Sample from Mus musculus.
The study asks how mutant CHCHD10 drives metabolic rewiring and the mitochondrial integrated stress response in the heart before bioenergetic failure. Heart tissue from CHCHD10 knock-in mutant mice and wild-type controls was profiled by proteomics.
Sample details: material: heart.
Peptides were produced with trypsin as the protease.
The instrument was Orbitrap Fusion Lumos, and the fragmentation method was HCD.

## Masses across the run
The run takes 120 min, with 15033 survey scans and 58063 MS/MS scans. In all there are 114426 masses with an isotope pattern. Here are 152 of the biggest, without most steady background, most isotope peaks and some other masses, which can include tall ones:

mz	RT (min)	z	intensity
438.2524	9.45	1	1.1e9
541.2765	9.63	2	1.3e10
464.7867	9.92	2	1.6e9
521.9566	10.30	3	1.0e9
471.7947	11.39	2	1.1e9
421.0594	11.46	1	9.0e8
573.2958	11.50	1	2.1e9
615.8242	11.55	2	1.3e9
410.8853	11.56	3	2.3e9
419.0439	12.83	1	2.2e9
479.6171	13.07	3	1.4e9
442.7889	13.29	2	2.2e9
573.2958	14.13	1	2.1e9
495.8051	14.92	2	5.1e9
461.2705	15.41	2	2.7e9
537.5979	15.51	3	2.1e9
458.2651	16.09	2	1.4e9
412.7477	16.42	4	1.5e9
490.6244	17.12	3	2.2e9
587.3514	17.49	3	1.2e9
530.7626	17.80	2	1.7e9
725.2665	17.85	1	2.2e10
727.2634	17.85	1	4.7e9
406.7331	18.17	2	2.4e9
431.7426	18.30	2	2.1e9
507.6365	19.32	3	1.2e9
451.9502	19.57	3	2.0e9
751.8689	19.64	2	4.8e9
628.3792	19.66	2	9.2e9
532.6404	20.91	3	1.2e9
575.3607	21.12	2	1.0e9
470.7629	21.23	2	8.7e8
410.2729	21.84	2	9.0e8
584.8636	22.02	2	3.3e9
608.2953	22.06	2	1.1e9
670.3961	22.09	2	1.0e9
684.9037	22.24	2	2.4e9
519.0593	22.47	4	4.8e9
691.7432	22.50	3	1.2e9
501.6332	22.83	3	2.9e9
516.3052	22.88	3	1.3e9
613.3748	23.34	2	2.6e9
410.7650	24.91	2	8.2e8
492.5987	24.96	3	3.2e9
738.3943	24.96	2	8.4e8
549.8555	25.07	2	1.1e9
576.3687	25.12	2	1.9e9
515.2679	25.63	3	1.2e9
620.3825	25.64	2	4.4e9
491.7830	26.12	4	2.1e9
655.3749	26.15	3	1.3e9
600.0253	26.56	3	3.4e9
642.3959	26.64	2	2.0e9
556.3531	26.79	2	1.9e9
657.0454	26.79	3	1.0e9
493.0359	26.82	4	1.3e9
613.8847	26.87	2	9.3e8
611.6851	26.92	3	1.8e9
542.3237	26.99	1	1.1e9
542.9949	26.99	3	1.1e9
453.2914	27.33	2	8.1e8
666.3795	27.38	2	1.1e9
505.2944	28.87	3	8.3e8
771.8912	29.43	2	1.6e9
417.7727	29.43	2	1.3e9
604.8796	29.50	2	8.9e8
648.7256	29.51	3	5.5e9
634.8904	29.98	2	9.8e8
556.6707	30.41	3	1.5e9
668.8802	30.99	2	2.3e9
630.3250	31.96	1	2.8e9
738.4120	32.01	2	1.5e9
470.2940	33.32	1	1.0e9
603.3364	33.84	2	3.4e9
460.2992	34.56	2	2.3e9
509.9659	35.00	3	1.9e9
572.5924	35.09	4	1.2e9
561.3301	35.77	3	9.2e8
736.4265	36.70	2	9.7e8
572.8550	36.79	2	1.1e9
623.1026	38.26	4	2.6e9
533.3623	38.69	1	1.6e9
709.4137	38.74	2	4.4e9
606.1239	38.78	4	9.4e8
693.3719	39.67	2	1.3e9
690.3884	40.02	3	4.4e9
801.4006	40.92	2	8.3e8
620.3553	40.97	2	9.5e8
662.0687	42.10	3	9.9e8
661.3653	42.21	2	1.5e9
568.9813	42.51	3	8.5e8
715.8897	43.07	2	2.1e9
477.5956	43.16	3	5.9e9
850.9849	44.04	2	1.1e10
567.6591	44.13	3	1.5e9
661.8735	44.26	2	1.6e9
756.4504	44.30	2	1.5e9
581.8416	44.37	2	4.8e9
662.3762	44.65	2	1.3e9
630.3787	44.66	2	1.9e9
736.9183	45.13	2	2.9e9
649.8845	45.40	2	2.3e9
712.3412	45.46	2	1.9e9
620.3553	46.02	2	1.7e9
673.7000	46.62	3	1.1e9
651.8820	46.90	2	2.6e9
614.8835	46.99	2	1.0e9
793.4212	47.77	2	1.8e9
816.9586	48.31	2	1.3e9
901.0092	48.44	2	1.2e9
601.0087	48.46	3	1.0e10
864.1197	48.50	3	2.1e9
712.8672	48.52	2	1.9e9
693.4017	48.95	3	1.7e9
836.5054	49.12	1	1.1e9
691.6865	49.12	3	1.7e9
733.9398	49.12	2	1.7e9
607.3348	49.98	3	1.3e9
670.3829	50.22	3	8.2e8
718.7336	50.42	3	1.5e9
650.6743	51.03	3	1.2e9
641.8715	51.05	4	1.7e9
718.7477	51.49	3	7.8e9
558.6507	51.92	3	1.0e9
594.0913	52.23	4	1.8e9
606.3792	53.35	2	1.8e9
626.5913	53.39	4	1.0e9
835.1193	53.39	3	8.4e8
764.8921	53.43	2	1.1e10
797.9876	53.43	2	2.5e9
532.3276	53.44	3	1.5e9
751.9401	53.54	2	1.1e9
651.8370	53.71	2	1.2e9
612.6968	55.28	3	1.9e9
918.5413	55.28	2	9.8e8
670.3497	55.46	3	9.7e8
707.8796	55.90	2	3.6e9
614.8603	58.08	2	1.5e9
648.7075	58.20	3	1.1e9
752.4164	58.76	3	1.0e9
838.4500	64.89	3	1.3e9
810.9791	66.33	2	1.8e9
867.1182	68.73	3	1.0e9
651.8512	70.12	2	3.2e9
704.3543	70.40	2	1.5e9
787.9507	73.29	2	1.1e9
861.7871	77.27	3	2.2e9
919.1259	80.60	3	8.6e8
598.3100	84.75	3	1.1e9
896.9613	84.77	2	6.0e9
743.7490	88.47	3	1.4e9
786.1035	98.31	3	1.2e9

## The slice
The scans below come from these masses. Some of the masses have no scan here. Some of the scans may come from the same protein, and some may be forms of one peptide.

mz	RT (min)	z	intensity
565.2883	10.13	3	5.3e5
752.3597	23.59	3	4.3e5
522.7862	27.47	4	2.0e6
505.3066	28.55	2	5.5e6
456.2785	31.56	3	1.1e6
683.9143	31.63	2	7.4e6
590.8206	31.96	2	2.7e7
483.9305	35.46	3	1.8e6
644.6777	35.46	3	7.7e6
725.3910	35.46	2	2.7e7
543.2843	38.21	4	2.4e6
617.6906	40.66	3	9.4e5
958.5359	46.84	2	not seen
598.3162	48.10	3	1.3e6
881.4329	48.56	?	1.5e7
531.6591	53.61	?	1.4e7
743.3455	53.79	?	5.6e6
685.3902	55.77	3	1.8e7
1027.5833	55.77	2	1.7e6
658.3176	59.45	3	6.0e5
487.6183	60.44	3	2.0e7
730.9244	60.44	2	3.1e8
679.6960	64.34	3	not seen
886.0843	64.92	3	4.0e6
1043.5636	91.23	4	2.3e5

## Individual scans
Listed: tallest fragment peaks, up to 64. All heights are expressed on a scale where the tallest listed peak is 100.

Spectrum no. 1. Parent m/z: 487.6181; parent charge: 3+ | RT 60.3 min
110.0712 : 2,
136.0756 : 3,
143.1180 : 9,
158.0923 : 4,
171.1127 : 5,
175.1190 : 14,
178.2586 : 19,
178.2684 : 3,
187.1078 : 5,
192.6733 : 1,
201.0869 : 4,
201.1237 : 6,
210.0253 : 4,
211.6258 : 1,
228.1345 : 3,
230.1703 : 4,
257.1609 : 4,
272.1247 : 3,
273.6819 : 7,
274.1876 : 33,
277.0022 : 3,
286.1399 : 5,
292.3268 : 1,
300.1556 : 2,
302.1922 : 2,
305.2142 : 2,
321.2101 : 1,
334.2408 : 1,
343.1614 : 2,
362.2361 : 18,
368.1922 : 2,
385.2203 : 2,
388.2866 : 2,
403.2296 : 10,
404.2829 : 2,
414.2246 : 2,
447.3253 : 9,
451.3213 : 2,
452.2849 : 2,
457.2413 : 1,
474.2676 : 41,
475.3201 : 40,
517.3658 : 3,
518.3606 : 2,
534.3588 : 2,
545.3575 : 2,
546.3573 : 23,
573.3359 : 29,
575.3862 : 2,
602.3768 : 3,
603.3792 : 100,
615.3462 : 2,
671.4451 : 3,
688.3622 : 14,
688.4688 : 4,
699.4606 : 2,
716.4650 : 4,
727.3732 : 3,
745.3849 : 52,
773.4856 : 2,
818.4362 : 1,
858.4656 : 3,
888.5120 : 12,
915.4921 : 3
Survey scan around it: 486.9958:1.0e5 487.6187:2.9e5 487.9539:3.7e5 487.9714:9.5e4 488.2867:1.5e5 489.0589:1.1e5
Fragment matches: internal GL-CO = 143.1180, y1-NH3 = 158.0923, internal GL = 171.1127, y1 = 175.1190, internal AE = 201.0869, internal GLG = 228.1345, y2-NH3 = 257.1609, internal GDV = 272.1247, y2 = 274.1876, internal LGD = 286.1399, internal VAE = 300.1556, whole tag = 305.2142, a1 = 334.2408, internal GLGD = 343.1614, b1 = 362.2361, y3-H2O = 385.2203, y3 = 403.2296, a2 = 447.3253, y4-NH3 = 457.2413, y4 = 474.2676, b2 = 475.3201, a3 = 518.3606, b3 = 546.3573, y5 = 573.3359, a4 = 575.3862, b4 = 603.3792, y6 = 688.3622, a5 = 688.4688, b5 = 716.4650, y7-H2O = 727.3732, y7 = 745.3849, b6 = 773.4856, y8 = 858.4656, b7 = 888.5120, y9 = 915.4921
Shortlist:
#1 [TMTpro]-GIAGLGDVAEVR (prob. 99%)
Protein: Glycogen phosphorylase, brain form (Pygb, Q8CI94)

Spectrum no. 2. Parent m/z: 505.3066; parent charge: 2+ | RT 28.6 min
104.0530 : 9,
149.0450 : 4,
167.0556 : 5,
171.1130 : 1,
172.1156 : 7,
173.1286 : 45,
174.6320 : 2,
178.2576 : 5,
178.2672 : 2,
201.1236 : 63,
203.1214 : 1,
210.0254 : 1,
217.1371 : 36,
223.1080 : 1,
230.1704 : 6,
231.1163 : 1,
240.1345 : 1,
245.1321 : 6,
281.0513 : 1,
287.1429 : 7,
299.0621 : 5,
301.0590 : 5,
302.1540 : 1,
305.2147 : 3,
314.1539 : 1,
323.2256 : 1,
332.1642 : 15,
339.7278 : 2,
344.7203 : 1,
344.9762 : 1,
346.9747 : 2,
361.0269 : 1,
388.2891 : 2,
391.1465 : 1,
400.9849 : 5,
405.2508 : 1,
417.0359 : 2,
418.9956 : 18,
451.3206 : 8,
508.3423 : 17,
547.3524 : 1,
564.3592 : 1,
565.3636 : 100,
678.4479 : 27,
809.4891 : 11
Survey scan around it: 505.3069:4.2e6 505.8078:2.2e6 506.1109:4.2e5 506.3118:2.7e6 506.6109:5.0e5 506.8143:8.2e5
Fragment matches: imm(M) = 104.0530, internal IG = 171.1130, a2 = 173.1286, b2 = 201.1236, internal VM-CO = 203.1214, internal MI-CO = 217.1371, internal VM = 231.1163, internal MI = 245.1321, internal MIG = 302.1540, whole tag = 305.2147, b3-H2O = 314.1539, b3 = 332.1642, y4++ = 339.7278, y5++ = 405.2508, y1 = 451.3206, y2 = 508.3423, y3-H2O = 547.3524, y3 = 565.3636, y4 = 678.4479, y5 = 809.4891
Shortlist:
#1 TVMIGGK[TMTpro] (prob. 98%)
Protein: Glycogen phosphorylase, brain form (Pygb, Q8CI94)

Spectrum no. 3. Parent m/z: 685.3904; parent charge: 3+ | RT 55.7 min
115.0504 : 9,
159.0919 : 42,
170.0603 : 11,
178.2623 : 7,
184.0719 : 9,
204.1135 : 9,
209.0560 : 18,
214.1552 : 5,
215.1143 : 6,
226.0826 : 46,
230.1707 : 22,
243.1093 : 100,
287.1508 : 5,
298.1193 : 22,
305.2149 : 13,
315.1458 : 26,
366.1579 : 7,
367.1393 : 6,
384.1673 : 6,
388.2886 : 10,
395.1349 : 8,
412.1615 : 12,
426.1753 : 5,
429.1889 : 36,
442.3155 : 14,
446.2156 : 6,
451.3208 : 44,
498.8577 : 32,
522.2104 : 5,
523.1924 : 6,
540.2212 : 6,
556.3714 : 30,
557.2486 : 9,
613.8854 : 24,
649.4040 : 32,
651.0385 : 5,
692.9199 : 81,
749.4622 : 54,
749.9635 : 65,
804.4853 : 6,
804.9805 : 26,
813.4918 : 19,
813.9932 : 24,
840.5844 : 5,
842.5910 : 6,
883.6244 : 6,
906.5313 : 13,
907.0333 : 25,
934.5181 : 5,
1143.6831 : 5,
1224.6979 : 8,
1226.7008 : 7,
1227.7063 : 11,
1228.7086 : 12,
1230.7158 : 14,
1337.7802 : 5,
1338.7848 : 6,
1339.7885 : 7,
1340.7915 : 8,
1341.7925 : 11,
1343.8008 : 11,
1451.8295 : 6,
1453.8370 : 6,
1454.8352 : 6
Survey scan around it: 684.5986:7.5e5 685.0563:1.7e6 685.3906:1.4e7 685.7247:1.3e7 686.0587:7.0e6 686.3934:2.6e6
Fragment matches: imm(W) = 159.0919, a2 = 215.1143, b2-NH3 = 226.0826, b2 = 243.1093, internal QW-CO = 287.1508, whole tag = 305.2149, internal QW = 315.1458, b3-NH3 = 412.1615, b3 = 429.1889, y2++ = 442.3155, y1 = 451.3208, y3++ = 498.8577, b4-NH3 = 540.2212, y4++ = 556.3714, b4 = 557.2486, y5++ = 613.8854, y6++ = 649.4040, y7++ = 692.9199, y8++ = 749.4622, y8++ isotope = 749.9635, y9-H2O++ = 804.4853, y9-NH3++ = 804.9805, y9++ = 813.4918, y9++ isotope = 813.9932, y2 = 883.6244, y10++ = 906.5313, y10++ isotope = 907.0333
Shortlist:
#1 NQWQLSADDLK[TMTpro]K[TMTpro] (prob. 99%)
Protein: 2',3'-cyclic-nucleotide 3'-phosphodiesterase (Cnp, P16330)

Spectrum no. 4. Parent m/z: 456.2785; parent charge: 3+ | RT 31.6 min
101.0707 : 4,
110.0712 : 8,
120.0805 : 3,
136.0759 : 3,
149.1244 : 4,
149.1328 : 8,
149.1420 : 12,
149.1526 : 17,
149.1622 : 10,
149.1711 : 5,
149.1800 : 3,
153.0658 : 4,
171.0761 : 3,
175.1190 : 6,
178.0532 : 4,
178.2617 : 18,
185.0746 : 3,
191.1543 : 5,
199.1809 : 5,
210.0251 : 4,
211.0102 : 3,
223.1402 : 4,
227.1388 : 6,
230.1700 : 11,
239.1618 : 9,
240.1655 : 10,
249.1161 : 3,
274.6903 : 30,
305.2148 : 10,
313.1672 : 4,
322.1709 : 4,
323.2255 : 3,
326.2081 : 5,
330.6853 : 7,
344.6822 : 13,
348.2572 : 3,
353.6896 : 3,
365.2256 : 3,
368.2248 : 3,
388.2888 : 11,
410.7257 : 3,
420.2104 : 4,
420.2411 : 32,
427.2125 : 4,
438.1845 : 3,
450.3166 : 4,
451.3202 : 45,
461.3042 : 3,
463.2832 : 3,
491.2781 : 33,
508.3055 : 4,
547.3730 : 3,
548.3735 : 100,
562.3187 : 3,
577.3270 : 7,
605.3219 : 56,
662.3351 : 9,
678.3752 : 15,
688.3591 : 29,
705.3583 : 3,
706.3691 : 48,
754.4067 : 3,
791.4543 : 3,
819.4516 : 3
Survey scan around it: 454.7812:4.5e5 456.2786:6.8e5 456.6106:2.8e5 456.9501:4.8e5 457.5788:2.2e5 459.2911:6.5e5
Fragment matches: y2++ = 274.6903, whole tag = 305.2148, b1 = 420.2411, y1 = 451.3202, a2 = 463.2832, b2 = 491.2781, y2 = 548.3735, a3 = 577.3270, b3 = 605.3219, a4 = 678.3752, b4-H2O = 688.3591, b4 = 706.3691, a5 = 791.4543, b5 = 819.4516
Shortlist:
#1 [TMTpro]-DANTLPK[TMTpro] (prob. 98%)
Protein: Arfaptin-1 (Arfip1, G5E8V9)

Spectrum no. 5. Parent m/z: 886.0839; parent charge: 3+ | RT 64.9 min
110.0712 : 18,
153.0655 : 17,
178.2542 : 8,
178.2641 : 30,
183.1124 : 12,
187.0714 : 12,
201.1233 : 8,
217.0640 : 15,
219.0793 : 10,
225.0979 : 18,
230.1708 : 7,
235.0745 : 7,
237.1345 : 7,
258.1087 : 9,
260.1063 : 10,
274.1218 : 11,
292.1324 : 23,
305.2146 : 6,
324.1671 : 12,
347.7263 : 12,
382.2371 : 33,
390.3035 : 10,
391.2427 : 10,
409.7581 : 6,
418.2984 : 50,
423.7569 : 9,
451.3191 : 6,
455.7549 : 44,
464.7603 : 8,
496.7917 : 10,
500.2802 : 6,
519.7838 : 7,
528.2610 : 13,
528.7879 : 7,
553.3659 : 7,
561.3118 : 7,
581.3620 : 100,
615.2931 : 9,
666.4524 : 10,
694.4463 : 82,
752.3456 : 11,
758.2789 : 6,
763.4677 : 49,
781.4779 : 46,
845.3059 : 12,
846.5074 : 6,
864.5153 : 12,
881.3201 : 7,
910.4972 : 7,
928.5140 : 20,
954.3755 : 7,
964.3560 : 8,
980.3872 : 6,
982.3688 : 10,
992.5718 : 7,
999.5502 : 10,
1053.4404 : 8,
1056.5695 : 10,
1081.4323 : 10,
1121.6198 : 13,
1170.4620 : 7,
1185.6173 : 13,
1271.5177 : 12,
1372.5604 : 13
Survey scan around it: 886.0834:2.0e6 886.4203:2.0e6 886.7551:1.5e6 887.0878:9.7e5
Fragment matches: imm(H) = 110.0712, internal LS-H2O = 183.1124, internal GE = 187.0714, internal LS = 201.1233, internal SM[Oxidation]-H2O = 217.0640, internal M[Oxidation]A = 219.0793, internal HS = 225.0979, internal SM[Oxidation] = 235.0745, internal HV = 237.1345, internal AGE = 258.1087, internal VC[Carbamidomethyl] = 260.1063, y2-H2O = 274.1218, y2 = 292.1324, whole tag = 305.2146, internal SHV = 324.1671, a1 = 390.3035, b1 = 418.2984, y4 = 528.2610, a2 = 553.3659, b2 = 581.3620, y5 = 615.2931, a3 = 666.4524, b3 = 694.4463, y6 = 752.3456, b4-H2O = 763.4677, b4 = 781.4779, b5-CH4SO = 864.5153, b5-H2O = 910.4972, b5 = 928.5140, b7-CH4SO = 992.5718, b6 = 999.5502, b7 = 1056.5695, b8-CH4SO = 1121.6198, y9 = 1170.4620, b8 = 1185.6173, y10 = 1271.5177, y11 = 1372.5604
Shortlist:
#1 [TMTpro]-LYLSM[Oxidation]AGEVTTC[Carbamidomethyl]EEHSHVC[Carbamidomethyl]L (prob. 99%)
Protein: Gamma-sarcoglycan (Sgcg, P82348)

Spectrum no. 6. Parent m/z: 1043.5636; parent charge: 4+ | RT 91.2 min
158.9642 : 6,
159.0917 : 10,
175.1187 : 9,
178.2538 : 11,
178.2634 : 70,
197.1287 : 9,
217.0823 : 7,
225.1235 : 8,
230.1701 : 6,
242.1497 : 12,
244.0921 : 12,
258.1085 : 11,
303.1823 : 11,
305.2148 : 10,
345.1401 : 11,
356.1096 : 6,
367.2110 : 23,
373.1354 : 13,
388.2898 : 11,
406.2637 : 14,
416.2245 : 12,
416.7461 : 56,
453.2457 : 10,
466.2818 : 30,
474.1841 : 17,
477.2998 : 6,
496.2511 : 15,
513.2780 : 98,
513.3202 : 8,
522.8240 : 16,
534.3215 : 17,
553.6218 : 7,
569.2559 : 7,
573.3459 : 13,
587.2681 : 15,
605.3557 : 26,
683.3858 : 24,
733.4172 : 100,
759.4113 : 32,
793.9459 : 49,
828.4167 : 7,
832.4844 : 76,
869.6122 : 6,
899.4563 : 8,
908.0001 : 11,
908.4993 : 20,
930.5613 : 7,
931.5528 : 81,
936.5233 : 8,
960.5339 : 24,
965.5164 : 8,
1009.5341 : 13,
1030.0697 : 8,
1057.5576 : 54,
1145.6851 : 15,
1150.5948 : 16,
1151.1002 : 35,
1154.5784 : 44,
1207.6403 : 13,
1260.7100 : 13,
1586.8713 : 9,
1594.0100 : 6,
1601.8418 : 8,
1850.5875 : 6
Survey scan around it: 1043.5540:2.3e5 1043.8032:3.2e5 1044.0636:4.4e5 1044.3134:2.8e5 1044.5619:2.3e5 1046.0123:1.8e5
Fragment matches: imm(W) = 159.0917, y1 = 175.1187, internal TD = 217.0823, internal LQ = 242.1497, internal DQ = 244.0921, internal QE = 258.1085, whole tag = 305.2148, internal TDQ = 345.1401, internal DQE = 373.1354, b1 = 406.2637, y4 = 416.2245, internal TDQE = 474.1841, b2 = 477.2998, y5-NH3 = 496.2511, y5 = 513.2780, b3 = 534.3215, b4 = 605.3557, y7 = 683.3858, b5 = 733.4172, y13++ = 793.9459, b6 = 832.4844, y9 = 899.4563, y15++ = 908.0001, y15++ isotope = 908.4993, b7 = 931.5528, internal PSDLDK[TMTpro] = 960.5339, y16++ = 965.5164, y18++ = 1057.5576, b9 = 1145.6851, y19++ = 1150.5948, y19++ isotope = 1151.1002, y12 = 1154.5784, b10 = 1260.7100, y13 = 1586.8713
Shortlist:
#1 [TMTpro]-TAGAQVVLTDQELQLWPSDLDK[TMTpro]PSASEGLPPGSR (prob. 99%)
Protein: 2',3'-cyclic-nucleotide 3'-phosphodiesterase (Cnp, P16330)

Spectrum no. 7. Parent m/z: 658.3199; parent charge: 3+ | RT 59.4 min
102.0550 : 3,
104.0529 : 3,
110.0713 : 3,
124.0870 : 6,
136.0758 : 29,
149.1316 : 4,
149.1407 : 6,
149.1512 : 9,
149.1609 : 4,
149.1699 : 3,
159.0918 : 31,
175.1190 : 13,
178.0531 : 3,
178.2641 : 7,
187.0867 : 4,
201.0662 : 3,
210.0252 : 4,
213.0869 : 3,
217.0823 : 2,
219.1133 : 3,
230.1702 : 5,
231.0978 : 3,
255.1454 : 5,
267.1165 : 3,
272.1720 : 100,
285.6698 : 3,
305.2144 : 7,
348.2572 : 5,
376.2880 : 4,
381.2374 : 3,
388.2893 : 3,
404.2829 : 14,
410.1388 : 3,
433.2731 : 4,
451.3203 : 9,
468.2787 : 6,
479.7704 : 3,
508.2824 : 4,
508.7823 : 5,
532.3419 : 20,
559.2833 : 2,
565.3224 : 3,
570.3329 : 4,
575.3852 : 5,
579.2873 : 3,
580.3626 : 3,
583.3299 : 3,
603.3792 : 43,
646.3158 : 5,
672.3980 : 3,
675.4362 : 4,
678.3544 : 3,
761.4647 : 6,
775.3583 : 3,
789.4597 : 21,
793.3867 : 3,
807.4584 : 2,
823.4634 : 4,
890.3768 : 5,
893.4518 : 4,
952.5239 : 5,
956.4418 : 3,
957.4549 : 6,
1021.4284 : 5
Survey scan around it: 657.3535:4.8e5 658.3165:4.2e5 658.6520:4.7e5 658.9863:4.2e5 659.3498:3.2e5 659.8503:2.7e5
Fragment matches: imm(E) = 102.0550, imm(M) = 104.0529, imm(Y) = 136.0758, imm(W) = 159.0918, y1 = 175.1190, internal DP = 213.0869, internal ES = 217.0823, y2-NH3 = 255.1454, y2 = 272.1720, whole tag = 305.2144, a1 = 376.2880, b1 = 404.2829, internal YMD = 410.1388, b2 = 532.3419, y5 = 559.2833, a3 = 575.3852, b3 = 603.3792, y6 = 646.3158, a4 = 761.4647, y7 = 775.3583, b4 = 789.4597, b5 = 952.5239, y9 = 1021.4284
Shortlist:
#1 [TMTpro]-VQAWYMDESTADPR (prob. 99%)
Protein: Acireductone dioxygenase (Adi1, Q99JT9)

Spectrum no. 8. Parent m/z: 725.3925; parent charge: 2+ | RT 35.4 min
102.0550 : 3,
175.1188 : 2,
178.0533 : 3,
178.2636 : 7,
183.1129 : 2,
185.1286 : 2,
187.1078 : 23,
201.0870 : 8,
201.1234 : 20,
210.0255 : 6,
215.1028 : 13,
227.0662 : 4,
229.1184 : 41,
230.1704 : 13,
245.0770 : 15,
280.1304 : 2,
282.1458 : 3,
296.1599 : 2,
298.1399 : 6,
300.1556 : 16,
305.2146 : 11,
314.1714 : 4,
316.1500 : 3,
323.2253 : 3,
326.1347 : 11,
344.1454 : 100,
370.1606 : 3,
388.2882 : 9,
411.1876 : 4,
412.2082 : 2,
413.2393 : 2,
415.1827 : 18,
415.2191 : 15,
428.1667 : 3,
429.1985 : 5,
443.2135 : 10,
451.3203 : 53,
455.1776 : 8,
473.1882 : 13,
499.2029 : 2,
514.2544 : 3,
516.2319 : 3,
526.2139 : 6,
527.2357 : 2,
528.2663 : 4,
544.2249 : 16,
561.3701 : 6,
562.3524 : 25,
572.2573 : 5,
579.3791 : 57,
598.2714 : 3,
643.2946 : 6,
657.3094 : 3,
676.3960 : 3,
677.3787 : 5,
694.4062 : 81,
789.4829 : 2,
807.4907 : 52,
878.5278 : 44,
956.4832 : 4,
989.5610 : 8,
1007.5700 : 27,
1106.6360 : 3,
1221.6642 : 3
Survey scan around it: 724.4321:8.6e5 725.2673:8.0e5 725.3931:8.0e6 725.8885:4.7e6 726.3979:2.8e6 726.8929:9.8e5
Fragment matches: imm(E) = 102.0550, internal AL = 185.1286, internal DV-CO = 187.1078, internal EA = 201.0870, a2 = 201.1234, internal DV = 215.1028, internal ED-H2O = 227.0662, b2 = 229.1184, internal ED = 245.0770, internal VEA-H2O = 282.1458, internal EAL-H2O = 296.1599, internal VEA = 300.1556, whole tag = 305.2146, internal EAL = 314.1714, a3 = 316.1500, b3-H2O = 326.1347, b3 = 344.1454, internal VEAL = 413.2393, internal DVEA = 415.1827, a4 = 415.2191, internal EALD = 429.1985, b4 = 443.2135, y1 = 451.3203, internal EDVE = 473.1882, y2-H2O = 561.3701, y2-NH3 = 562.3524, b5 = 572.2573, y2 = 579.3791, b6 = 643.2946, y3-H2O = 676.3960, y3-NH3 = 677.3787, y3 = 694.4062, y4-H2O = 789.4829, y4 = 807.4907, y5 = 878.5278, y6-H2O = 989.5610, y6 = 1007.5700, y7 = 1106.6360, y8 = 1221.6642
Shortlist:
#1 VEDVEALDQK[TMTpro] (prob. 99%)
Protein: Glycogen phosphorylase, brain form (Pygb, Q8CI94)

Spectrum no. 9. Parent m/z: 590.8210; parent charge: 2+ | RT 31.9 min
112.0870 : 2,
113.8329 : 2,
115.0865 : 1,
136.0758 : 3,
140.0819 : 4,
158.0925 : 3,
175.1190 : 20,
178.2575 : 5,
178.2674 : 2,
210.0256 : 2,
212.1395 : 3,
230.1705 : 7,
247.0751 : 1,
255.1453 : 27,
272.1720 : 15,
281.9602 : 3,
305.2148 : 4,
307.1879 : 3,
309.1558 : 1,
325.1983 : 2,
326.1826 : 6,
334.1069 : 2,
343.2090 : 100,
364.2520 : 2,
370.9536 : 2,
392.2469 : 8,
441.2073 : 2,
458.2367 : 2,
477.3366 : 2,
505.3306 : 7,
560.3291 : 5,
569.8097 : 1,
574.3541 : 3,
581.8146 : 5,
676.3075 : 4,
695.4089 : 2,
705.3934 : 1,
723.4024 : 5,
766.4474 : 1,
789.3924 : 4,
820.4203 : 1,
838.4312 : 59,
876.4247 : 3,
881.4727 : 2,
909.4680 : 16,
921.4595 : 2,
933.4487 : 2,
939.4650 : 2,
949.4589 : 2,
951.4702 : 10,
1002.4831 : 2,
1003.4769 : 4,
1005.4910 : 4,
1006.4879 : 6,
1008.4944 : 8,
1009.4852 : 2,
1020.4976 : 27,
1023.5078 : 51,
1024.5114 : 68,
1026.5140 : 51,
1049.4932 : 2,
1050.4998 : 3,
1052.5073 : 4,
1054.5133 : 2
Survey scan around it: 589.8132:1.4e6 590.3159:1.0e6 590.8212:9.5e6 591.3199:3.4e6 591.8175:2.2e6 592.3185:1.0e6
Fragment matches: imm(R-NH3) = 112.0870, y1-NH3 = 158.0925, y1 = 175.1190, internal MD = 247.0751, y2-NH3 = 255.1453, y2 = 272.1720, whole tag = 305.2148, y3-H2O = 325.1983, y3-NH3 = 326.1826, internal SMD = 334.1069, y3 = 343.2090, a1 = 364.2520, b1 = 392.2469, y4-NH3 = 441.2073, y4 = 458.2367, a2 = 477.3366, b2 = 505.3306, b3-H2O = 574.3541, precursor-H2O++ = 581.8146, y6 = 676.3075, a4 = 695.4089, b4-H2O = 705.3934, b4 = 723.4024, y7 = 789.3924, b5-H2O = 820.4203, b5 = 838.4312, a6 = 881.4727, b6 = 909.4680
Shortlist:
#1 [TMTpro]-SLSMDAPR (prob. 99%)
Protein: Gamma-sarcoglycan (Sgcg, P82348)

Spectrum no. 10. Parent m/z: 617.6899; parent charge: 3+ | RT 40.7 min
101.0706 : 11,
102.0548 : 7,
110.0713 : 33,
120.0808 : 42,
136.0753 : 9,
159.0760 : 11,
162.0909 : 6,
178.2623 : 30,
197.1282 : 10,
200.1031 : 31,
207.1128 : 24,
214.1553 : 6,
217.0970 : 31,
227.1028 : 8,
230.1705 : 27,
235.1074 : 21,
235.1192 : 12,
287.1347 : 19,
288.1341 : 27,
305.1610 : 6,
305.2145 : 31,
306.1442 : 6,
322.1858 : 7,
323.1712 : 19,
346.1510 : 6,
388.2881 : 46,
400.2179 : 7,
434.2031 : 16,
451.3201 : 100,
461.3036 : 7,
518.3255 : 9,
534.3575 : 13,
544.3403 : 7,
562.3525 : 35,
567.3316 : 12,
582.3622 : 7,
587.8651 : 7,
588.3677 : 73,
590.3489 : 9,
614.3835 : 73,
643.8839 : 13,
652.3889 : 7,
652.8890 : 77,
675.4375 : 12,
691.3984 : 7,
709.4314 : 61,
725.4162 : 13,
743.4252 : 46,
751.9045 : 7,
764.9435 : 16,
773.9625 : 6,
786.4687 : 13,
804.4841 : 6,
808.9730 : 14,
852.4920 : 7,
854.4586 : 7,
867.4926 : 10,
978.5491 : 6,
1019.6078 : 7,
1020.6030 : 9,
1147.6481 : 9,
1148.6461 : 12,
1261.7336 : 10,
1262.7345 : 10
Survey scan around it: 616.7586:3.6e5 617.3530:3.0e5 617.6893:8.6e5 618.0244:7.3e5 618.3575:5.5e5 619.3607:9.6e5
Fragment matches: imm(Q) = 101.0706, imm(E) = 102.0548, imm(F) = 120.0808, imm(Y) = 136.0753, internal SA = 159.0760, internal AQ = 200.1031, a2 = 207.1128, b2-H2O = 217.0970, b2 = 235.1074, internal SAQ = 287.1347, b3-H2O = 288.1341, whole tag = 305.2145, b3 = 306.1442, internal SAQL = 400.2179, b4 = 434.2031, y1 = 451.3201, internal EK[TMTpro]-CO = 534.3575, internal EK[TMTpro]-H2O = 544.3403, internal EK[TMTpro] = 562.3525, y4++ = 588.3677, y2 = 614.3835, y5-H2O++ = 643.8839, y5++ = 652.8890, internal LEK[TMTpro] = 675.4375, internal EK[TMTpro]E = 691.3984, y6++ = 709.4314, y3-H2O = 725.4162, y3 = 743.4252, y7-NH3++ = 764.9435, y8++ = 808.9730, y9++ = 852.4920, internal EK[TMTpro]EY = 854.4586
Shortlist:
#1 FSAQLEK[TMTpro]EYK[TMTpro] (prob. 99%)
Protein: Glycogen phosphorylase, brain form (Pygb, Q8CI94)

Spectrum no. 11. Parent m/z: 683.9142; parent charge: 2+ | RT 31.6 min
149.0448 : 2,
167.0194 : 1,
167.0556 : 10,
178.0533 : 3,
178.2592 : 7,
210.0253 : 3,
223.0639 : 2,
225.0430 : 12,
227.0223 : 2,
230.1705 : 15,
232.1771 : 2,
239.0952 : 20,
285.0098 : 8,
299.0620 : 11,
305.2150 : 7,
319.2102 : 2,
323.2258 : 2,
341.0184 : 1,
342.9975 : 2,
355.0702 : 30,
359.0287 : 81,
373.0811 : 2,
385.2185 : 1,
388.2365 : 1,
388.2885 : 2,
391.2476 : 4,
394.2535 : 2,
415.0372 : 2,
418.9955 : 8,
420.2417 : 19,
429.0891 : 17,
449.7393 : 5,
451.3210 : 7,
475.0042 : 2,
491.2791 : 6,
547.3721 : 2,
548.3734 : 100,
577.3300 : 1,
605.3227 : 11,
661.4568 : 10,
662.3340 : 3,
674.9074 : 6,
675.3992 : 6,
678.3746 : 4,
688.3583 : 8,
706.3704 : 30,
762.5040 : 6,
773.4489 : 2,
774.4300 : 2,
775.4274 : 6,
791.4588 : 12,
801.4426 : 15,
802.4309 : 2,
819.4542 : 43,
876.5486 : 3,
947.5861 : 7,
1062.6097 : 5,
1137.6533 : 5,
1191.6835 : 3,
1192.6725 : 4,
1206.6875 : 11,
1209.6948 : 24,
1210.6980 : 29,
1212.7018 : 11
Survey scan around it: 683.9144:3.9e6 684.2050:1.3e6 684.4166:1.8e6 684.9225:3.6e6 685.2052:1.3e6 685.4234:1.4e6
Same neutral mass as scan 4, at another charge and at about the same time. Recurring here: that scan's b1, b2, b3, b4, b5, y1 and y2.
Fragment matches: whole tag = 305.2150, b1 = 420.2417, y1 = 451.3210, b2 = 491.2791, y2 = 548.3734, a3 = 577.3300, b3 = 605.3227, y3 = 661.4568, precursor-H2O++ = 674.9074, precursor-NH3++ = 675.3992, a4 = 678.3746, b4-H2O = 688.3583, b4 = 706.3704, y4 = 762.5040, a5 = 791.4588, b5-H2O = 801.4426, b5-NH3 = 802.4309, b5 = 819.4542, y5 = 876.5486, y6 = 947.5861
Shortlist:
#1 [TMTpro]-DANTLPK[TMTpro] (prob. 99%)
Protein: Arfaptin-1 (Arfip1, G5E8V9)

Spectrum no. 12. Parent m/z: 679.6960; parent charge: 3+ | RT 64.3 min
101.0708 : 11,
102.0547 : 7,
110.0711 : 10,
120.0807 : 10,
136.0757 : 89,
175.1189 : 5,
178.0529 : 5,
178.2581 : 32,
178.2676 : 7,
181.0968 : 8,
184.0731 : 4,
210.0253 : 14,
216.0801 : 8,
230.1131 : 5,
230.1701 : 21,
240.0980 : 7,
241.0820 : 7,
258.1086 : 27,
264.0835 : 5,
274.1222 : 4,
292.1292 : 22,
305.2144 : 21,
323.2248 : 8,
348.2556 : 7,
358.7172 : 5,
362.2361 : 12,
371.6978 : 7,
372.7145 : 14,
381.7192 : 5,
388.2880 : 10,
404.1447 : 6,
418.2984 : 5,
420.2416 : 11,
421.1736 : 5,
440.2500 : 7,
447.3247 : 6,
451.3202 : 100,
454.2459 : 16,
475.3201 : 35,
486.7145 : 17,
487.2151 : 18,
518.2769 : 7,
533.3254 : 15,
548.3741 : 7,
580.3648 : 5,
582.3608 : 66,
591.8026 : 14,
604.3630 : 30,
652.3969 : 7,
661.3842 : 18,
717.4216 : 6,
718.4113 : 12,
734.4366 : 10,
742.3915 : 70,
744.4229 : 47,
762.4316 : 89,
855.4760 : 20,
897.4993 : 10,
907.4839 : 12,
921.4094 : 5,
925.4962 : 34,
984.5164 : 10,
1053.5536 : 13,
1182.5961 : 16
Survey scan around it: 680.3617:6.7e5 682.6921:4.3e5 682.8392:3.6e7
Fragment matches: imm(Q) = 101.0708, imm(E) = 102.0547, imm(Y) = 136.0757, internal QE-CO = 230.1131, internal QE-H2O = 240.0980, internal QE = 258.1086, internal LC[Carbamidomethyl] = 274.1222, internal YQ = 292.1292, whole tag = 305.2144, b1 = 362.2361, y3++ = 371.6978, internal YQE = 421.1736, a2 = 447.3247, y1 = 451.3202, b2 = 475.3201, y2 = 582.3608, b3 = 604.3630, b4 = 661.3842, a5 = 734.4366, y3 = 742.3915, b5-H2O = 744.4229, b5 = 762.4316, y4 = 855.4760, a6 = 897.4993, b6-H2O = 907.4839, b6 = 925.4962, y5 = 984.5164, b7 = 1053.5536, b8 = 1182.5961
Shortlist:
#1 [TMTpro]-GIEGTYQELC[Carbamidomethyl]MK[TMTpro] (prob. 99%)
Protein: Long-chain-fatty-acid--CoA ligase 6 (Acsl6, Q91WC3)

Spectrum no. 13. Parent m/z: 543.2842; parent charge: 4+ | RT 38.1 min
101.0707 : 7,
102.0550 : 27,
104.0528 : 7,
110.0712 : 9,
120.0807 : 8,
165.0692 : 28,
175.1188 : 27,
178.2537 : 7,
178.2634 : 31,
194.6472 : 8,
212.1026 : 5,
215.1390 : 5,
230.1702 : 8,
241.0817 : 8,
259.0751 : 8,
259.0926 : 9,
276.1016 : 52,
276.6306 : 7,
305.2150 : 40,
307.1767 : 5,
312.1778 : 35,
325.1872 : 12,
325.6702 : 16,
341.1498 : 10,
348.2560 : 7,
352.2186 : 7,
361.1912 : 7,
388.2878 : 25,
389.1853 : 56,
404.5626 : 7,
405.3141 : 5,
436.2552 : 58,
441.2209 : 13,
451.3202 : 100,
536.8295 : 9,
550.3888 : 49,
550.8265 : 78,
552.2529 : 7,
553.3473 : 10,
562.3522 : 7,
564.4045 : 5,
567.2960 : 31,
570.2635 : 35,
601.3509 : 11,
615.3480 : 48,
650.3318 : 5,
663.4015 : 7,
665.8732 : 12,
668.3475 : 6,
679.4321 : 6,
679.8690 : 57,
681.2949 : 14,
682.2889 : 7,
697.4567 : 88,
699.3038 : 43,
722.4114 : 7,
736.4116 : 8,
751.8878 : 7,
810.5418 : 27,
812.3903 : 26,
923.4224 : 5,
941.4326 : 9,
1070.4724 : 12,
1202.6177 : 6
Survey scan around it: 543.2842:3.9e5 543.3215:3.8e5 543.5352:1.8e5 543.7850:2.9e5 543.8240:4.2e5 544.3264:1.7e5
Fragment matches: imm(E) = 102.0550, imm(M) = 104.0528, imm(H) = 110.0712, y1 = 175.1188, internal EE-H2O = 241.0817, internal EE = 259.0926, y4-H2O++ = 276.6306, whole tag = 305.2150, y2 = 312.1778, y5-H2O++ = 341.1498, b1 = 436.2552, y3 = 441.2209, b4++ = 550.8265, y4-H2O = 552.2529, internal K[TMTpro]E = 562.3522, b2 = 567.2960, y4 = 570.2635, b5++ = 615.3480, b3-H2O = 650.3318, internal TK[TMTpro]E = 663.4015, b3 = 668.3475, b6++ = 679.8690, y5-H2O = 681.2949, y5 = 699.3038, b7++ = 736.4116, y9++ = 751.8878, y6 = 812.3903, y7-H2O = 923.4224, y7 = 941.4326, y8 = 1070.4724
Shortlist:
#1 [TMTpro]-MMTK[TMTpro]EELEEEHR (prob. 99%)
Protein: Matrix-remodeling-associated protein 7 (Mxra7, Q9CZH7)

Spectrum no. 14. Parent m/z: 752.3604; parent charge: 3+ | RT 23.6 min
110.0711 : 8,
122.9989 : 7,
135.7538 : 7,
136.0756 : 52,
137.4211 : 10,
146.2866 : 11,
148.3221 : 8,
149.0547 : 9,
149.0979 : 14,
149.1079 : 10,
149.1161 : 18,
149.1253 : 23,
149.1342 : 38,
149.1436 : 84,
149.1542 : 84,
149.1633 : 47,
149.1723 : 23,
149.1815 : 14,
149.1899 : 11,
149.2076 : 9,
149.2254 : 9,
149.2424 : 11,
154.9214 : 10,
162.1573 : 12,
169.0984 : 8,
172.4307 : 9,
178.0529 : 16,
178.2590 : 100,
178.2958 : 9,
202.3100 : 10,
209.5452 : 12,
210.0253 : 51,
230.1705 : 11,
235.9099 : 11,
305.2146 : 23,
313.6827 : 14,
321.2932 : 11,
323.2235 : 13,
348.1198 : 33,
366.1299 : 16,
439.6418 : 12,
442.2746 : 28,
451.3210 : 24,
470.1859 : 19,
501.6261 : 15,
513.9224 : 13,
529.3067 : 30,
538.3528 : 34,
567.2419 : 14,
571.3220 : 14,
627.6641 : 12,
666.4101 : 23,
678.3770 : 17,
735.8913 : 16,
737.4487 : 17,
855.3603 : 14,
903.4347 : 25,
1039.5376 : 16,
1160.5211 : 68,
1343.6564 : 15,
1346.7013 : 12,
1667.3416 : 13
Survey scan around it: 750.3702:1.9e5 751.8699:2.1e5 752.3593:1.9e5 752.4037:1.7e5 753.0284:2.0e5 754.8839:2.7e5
Fragment matches: imm(H) = 110.0711, whole tag = 305.2146, b3++ = 313.6827, b1 = 442.2746, b2 = 529.3067, y5 = 571.3220, y15-NH3++ = 855.3603, y8 = 903.4347, y10 = 1160.5211
Shortlist:
#1 [TMTpro]-HSPPQEDPC[Carbamidomethyl]TAC[Carbamidomethyl]GPLER (prob. 90%)
Protein: Sphingomyelin phosphodiesterase 2 (Smpd2, O70572)

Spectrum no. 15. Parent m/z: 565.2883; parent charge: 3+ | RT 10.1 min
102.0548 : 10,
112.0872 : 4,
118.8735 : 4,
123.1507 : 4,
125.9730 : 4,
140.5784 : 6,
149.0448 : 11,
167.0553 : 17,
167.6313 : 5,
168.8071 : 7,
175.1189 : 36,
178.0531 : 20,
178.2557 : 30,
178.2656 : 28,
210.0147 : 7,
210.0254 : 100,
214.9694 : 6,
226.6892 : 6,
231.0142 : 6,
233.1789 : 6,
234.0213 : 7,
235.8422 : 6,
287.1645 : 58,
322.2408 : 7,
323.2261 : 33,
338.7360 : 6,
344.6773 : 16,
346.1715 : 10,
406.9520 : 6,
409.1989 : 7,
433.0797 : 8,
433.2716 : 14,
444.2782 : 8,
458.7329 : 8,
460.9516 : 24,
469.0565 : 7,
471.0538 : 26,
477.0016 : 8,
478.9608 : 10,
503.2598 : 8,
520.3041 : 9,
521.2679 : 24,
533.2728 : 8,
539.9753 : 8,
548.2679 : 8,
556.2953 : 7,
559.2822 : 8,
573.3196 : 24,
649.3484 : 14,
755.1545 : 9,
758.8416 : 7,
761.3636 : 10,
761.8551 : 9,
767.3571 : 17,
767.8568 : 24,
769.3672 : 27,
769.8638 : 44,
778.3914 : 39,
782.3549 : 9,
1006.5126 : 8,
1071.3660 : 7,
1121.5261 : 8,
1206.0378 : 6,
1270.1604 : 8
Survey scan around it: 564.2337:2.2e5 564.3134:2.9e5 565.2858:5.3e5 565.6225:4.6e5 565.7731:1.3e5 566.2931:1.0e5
Fragment matches: imm(E) = 102.0548, imm(R-NH3) = 112.0872, y1 = 175.1189, y6++ = 287.1645, y7++ = 344.6773, y8++ = 409.1989, b1 = 433.2716, y9++ = 458.7329, b2 = 520.3041, y6-NH3 = 556.2953, precursor-H2O+++ = 559.2822, y6 = 573.3196, b3 = 649.3484, b4-NH3 = 761.3636, b4 = 778.3914, b7 = 1121.5261
Shortlist:
#1 [TMTpro]-QSEEVEDGGGARR (prob. 99%)
Protein: Long-chain-fatty-acid--CoA ligase 6 (Acsl6, Q91WC3)

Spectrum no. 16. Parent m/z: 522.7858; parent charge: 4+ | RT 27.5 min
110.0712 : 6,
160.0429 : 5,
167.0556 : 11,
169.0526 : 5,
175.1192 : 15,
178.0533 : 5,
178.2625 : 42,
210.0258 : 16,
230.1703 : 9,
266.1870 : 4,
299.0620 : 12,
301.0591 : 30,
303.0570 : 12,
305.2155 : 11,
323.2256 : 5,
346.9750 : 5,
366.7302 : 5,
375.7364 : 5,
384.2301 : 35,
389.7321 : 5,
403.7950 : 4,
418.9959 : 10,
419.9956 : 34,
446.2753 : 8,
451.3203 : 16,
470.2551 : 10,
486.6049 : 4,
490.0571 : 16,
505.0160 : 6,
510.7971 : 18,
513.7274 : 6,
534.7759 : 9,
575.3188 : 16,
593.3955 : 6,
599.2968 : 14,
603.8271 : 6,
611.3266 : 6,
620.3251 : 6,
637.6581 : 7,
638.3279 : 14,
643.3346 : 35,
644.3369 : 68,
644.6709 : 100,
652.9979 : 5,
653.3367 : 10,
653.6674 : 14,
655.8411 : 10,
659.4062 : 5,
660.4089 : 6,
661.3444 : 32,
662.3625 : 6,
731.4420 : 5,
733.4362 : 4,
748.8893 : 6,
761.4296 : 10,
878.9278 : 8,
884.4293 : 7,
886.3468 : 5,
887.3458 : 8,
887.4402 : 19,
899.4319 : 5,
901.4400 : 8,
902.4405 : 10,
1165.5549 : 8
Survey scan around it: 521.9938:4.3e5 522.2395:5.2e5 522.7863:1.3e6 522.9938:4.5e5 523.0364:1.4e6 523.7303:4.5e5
Fragment matches: y1 = 175.1192, whole tag = 305.2155, y3++ = 384.2301, b4++ = 389.7321, b5++ = 446.2753, y5++ = 470.2551, b6++ = 510.7971, y6++ = 534.7759, b7++ = 575.3188, y7++ = 599.2968, b8++ = 603.8271, y8++ = 655.8411, b9++ = 661.3444, b3-NH3 = 662.3625, y10++ = 748.8893, b4-NH3 = 761.4296
Shortlist:
#1 [TMTpro]-RMSVIEEGDC[Carbamidomethyl]K[TMTpro]R (prob. 99%)
Protein: Glycogen phosphorylase, brain form (Pygb, Q8CI94)

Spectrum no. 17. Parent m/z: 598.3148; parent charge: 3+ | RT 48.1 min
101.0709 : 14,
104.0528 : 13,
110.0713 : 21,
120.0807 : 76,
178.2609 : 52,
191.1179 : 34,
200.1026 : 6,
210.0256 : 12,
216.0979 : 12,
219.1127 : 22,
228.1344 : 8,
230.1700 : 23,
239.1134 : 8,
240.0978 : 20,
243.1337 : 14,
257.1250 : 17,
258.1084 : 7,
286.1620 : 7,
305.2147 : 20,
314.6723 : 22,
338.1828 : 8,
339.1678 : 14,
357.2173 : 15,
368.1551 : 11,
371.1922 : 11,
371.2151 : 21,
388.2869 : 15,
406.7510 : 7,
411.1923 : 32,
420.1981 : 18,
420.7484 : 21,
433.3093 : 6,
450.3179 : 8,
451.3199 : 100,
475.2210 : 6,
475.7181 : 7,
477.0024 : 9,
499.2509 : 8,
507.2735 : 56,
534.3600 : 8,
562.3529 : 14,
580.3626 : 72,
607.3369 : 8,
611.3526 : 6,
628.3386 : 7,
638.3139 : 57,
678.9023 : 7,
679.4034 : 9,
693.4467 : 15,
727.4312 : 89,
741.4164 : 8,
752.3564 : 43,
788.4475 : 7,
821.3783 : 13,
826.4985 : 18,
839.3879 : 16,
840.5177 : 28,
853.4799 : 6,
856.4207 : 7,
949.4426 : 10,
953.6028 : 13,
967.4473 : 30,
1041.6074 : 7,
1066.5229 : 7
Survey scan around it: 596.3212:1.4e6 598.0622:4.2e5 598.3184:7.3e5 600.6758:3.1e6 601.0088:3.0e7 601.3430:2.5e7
Fragment matches: imm(Q) = 101.0709, imm(M) = 104.0528, imm(F) = 120.0807, internal SQ = 216.0979, internal QV = 228.1344, whole tag = 305.2147, y1-H2O = 433.3093, y1 = 451.3199, b2 = 507.2735, y2-H2O = 562.3529, y2 = 580.3626, b3 = 638.3139, y3 = 727.4312, b4 = 752.3564, b5-H2O = 821.3783, y4 = 826.4985, b5 = 839.3879, b6-H2O = 949.4426, b6 = 967.4473, b7 = 1066.5229
Shortlist:
#1 [TMTpro]-SDMNSQVFEK[TMTpro] (prob. 90%)
Protein: Transport and Golgi organization protein 1 homolog (Mia3, Q8BI84)

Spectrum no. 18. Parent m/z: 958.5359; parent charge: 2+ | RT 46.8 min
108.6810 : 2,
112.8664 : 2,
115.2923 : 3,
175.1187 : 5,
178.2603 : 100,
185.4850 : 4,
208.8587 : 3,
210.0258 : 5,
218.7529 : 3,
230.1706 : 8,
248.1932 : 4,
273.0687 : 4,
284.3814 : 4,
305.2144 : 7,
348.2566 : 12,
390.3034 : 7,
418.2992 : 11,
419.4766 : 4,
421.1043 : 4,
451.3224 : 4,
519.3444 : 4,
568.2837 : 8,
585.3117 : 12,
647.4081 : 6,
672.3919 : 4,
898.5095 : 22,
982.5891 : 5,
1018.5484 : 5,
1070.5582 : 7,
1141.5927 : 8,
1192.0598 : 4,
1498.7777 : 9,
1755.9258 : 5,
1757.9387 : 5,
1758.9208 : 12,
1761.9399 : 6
Fragment matches: y1 = 175.1187, whole tag = 305.2144, a1 = 390.3034, b1 = 418.2992, b2 = 519.3444, y6-NH3 = 568.2837, y6 = 585.3117, b3 = 647.4081, y9 = 898.5095, b7 = 1018.5484, y11 = 1070.5582, y12 = 1141.5927, y15 = 1498.7777
Shortlist:
#1 [TMTpro]-LTQQAGDLTVPAGGQR (prob. 99%)
Protein: Arfaptin-1 (Arfip1, G5E8V9)

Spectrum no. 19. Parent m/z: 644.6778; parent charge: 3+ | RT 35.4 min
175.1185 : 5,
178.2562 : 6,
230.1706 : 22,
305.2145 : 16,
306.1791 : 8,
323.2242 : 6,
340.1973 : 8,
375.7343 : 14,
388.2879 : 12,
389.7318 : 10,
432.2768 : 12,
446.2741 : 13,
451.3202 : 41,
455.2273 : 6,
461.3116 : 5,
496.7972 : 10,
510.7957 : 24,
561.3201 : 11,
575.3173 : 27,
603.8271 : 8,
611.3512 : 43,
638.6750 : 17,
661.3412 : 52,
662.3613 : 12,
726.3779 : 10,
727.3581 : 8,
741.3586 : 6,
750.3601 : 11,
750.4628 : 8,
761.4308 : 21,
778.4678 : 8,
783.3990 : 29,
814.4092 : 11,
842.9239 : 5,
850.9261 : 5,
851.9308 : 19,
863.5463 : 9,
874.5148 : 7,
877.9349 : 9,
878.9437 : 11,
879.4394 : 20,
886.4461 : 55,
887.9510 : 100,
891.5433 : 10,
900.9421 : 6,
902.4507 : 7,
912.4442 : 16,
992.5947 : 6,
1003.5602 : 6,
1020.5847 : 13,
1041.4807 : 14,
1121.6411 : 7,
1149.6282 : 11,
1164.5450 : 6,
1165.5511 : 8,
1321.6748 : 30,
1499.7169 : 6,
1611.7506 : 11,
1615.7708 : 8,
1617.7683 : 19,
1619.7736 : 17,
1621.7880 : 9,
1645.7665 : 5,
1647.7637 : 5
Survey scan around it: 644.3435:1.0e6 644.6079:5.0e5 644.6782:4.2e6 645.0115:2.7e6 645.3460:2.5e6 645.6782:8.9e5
Compared with scan 16, this peptide measures about 156.10 Da lighter. The peaks in common include that scan's b4++, b5++, b6++, b7++, b8++ and b9++. Shifted by that mass, divided by the ion's charge: that scan's y3++ to 306.1791 (y2++ here).
Fragment matches: whole tag = 305.2145, y2++ = 306.1791, b3++ = 340.1973, b4++ = 389.7318, b5++ = 446.2741, y1 = 451.3202, b1 = 461.3116, b6++ = 510.7957, b7++ = 575.3173, b8++ = 603.8271, y2 = 611.3512, precursor-H2O+++ = 638.6750, b9++ = 661.3412, b3-NH3 = 662.3613, y3 = 726.3779, y10-H2O++ = 727.3581, b10++ = 741.3586, b4-NH3 = 761.4308, y4 = 783.3990, a5 = 863.5463, b5-NH3 = 874.5148, b5 = 891.5433, y5 = 912.4442, a6 = 992.5947, b6-NH3 = 1003.5602, b6 = 1020.5847, y6 = 1041.4807, b7 = 1149.6282, b9 = 1321.6748
Shortlist:
#1 [TMTpro]-RMSVIEEGDC[Carbamidomethyl]K[TMTpro] (prob. 99%)
Protein: Glycogen phosphorylase, brain form (Pygb, Q8CI94)

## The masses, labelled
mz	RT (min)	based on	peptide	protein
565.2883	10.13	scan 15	[TMTpro]-QSEEVEDGGGARR	Acsl6
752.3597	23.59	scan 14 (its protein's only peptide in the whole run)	[TMTpro]-HSPPQEDPC[Carbamidomethyl]TAC[Carbamidomethyl]GPLER	Smpd2 (rests on one peptide)
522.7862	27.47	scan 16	[TMTpro]-RMSVIEEGDC[Carbamidomethyl]K[TMTpro]R	Pygb
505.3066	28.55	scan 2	TVMIGGK[TMTpro]	Pygb
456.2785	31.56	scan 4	[TMTpro]-DANTLPK[TMTpro]	Arfip1
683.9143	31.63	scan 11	[TMTpro]-DANTLPK[TMTpro]	Arfip1
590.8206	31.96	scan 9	[TMTpro]-SLSMDAPR	Sgcg
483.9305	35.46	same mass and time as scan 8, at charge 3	VEDVEALDQK[TMTpro]	Pygb
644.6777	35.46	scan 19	[TMTpro]-RMSVIEEGDC[Carbamidomethyl]K[TMTpro]	Pygb
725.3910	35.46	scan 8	VEDVEALDQK[TMTpro]	Pygb
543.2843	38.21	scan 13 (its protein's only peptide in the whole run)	[TMTpro]-MMTK[TMTpro]EELEEEHR	Mxra7 (rests on one peptide)
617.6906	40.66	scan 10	FSAQLEK[TMTpro]EYK[TMTpro]	Pygb
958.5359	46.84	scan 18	[TMTpro]-LTQQAGDLTVPAGGQR	Arfip1
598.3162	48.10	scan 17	[TMTpro]-SDMNSQVFEK[TMTpro]	Mia3
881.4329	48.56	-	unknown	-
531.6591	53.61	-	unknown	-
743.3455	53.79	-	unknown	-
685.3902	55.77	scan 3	NQWQLSADDLK[TMTpro]K[TMTpro]	Cnp
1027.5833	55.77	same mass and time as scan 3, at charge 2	NQWQLSADDLK[TMTpro]K[TMTpro]	Cnp
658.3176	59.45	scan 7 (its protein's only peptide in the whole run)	[TMTpro]-VQAWYMDESTADPR	Adi1 (rests on one peptide)
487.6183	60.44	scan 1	[TMTpro]-GIAGLGDVAEVR	Pygb
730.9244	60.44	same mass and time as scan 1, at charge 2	[TMTpro]-GIAGLGDVAEVR	Pygb
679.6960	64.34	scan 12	[TMTpro]-GIEGTYQELC[Carbamidomethyl]MK[TMTpro]	Acsl6
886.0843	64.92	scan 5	[TMTpro]-LYLSM[Oxidation]AGEVTTC[Carbamidomethyl]EEHSHVC[Carbamidomethyl]L	Sgcg
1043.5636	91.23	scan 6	[TMTpro]-TAGAQVVLTDQELQLWPSDLDK[TMTpro]PSASEGLPPGSR	Cnp

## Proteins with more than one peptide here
- Scans 1, 2, 8, 10, 16 and 19: 6 peptides of Glycogen phosphorylase, brain form (Pygb, Q8CI94). These scans cover residues 18-29, 428-439, 546-555, 603-609 and 716-725 of its 843 residues.
- Scans 3 and 6: 2 peptides of 2',3'-cyclic-nucleotide 3'-phosphodiesterase (Cnp, P16330). These scans cover residues 164-175 and 294-327 of its 420 residues.
- Scans 4, 11 and 18: 2 peptides of Arfaptin-1 (Arfip1, G5E8V9). These scans cover residues 88-103 and 283-289 of its 373 residues.
- Scans 5 and 9: 2 peptides of Gamma-sarcoglycan (Sgcg, P82348). These scans cover residues 200-207 and 272-291 of its 291 residues.
- Scans 12 and 15: 2 peptides of Long-chain-fatty-acid--CoA ligase 6 (Acsl6, Q91WC3). These scans cover residues 60-72 and 616-627 of its 697 residues.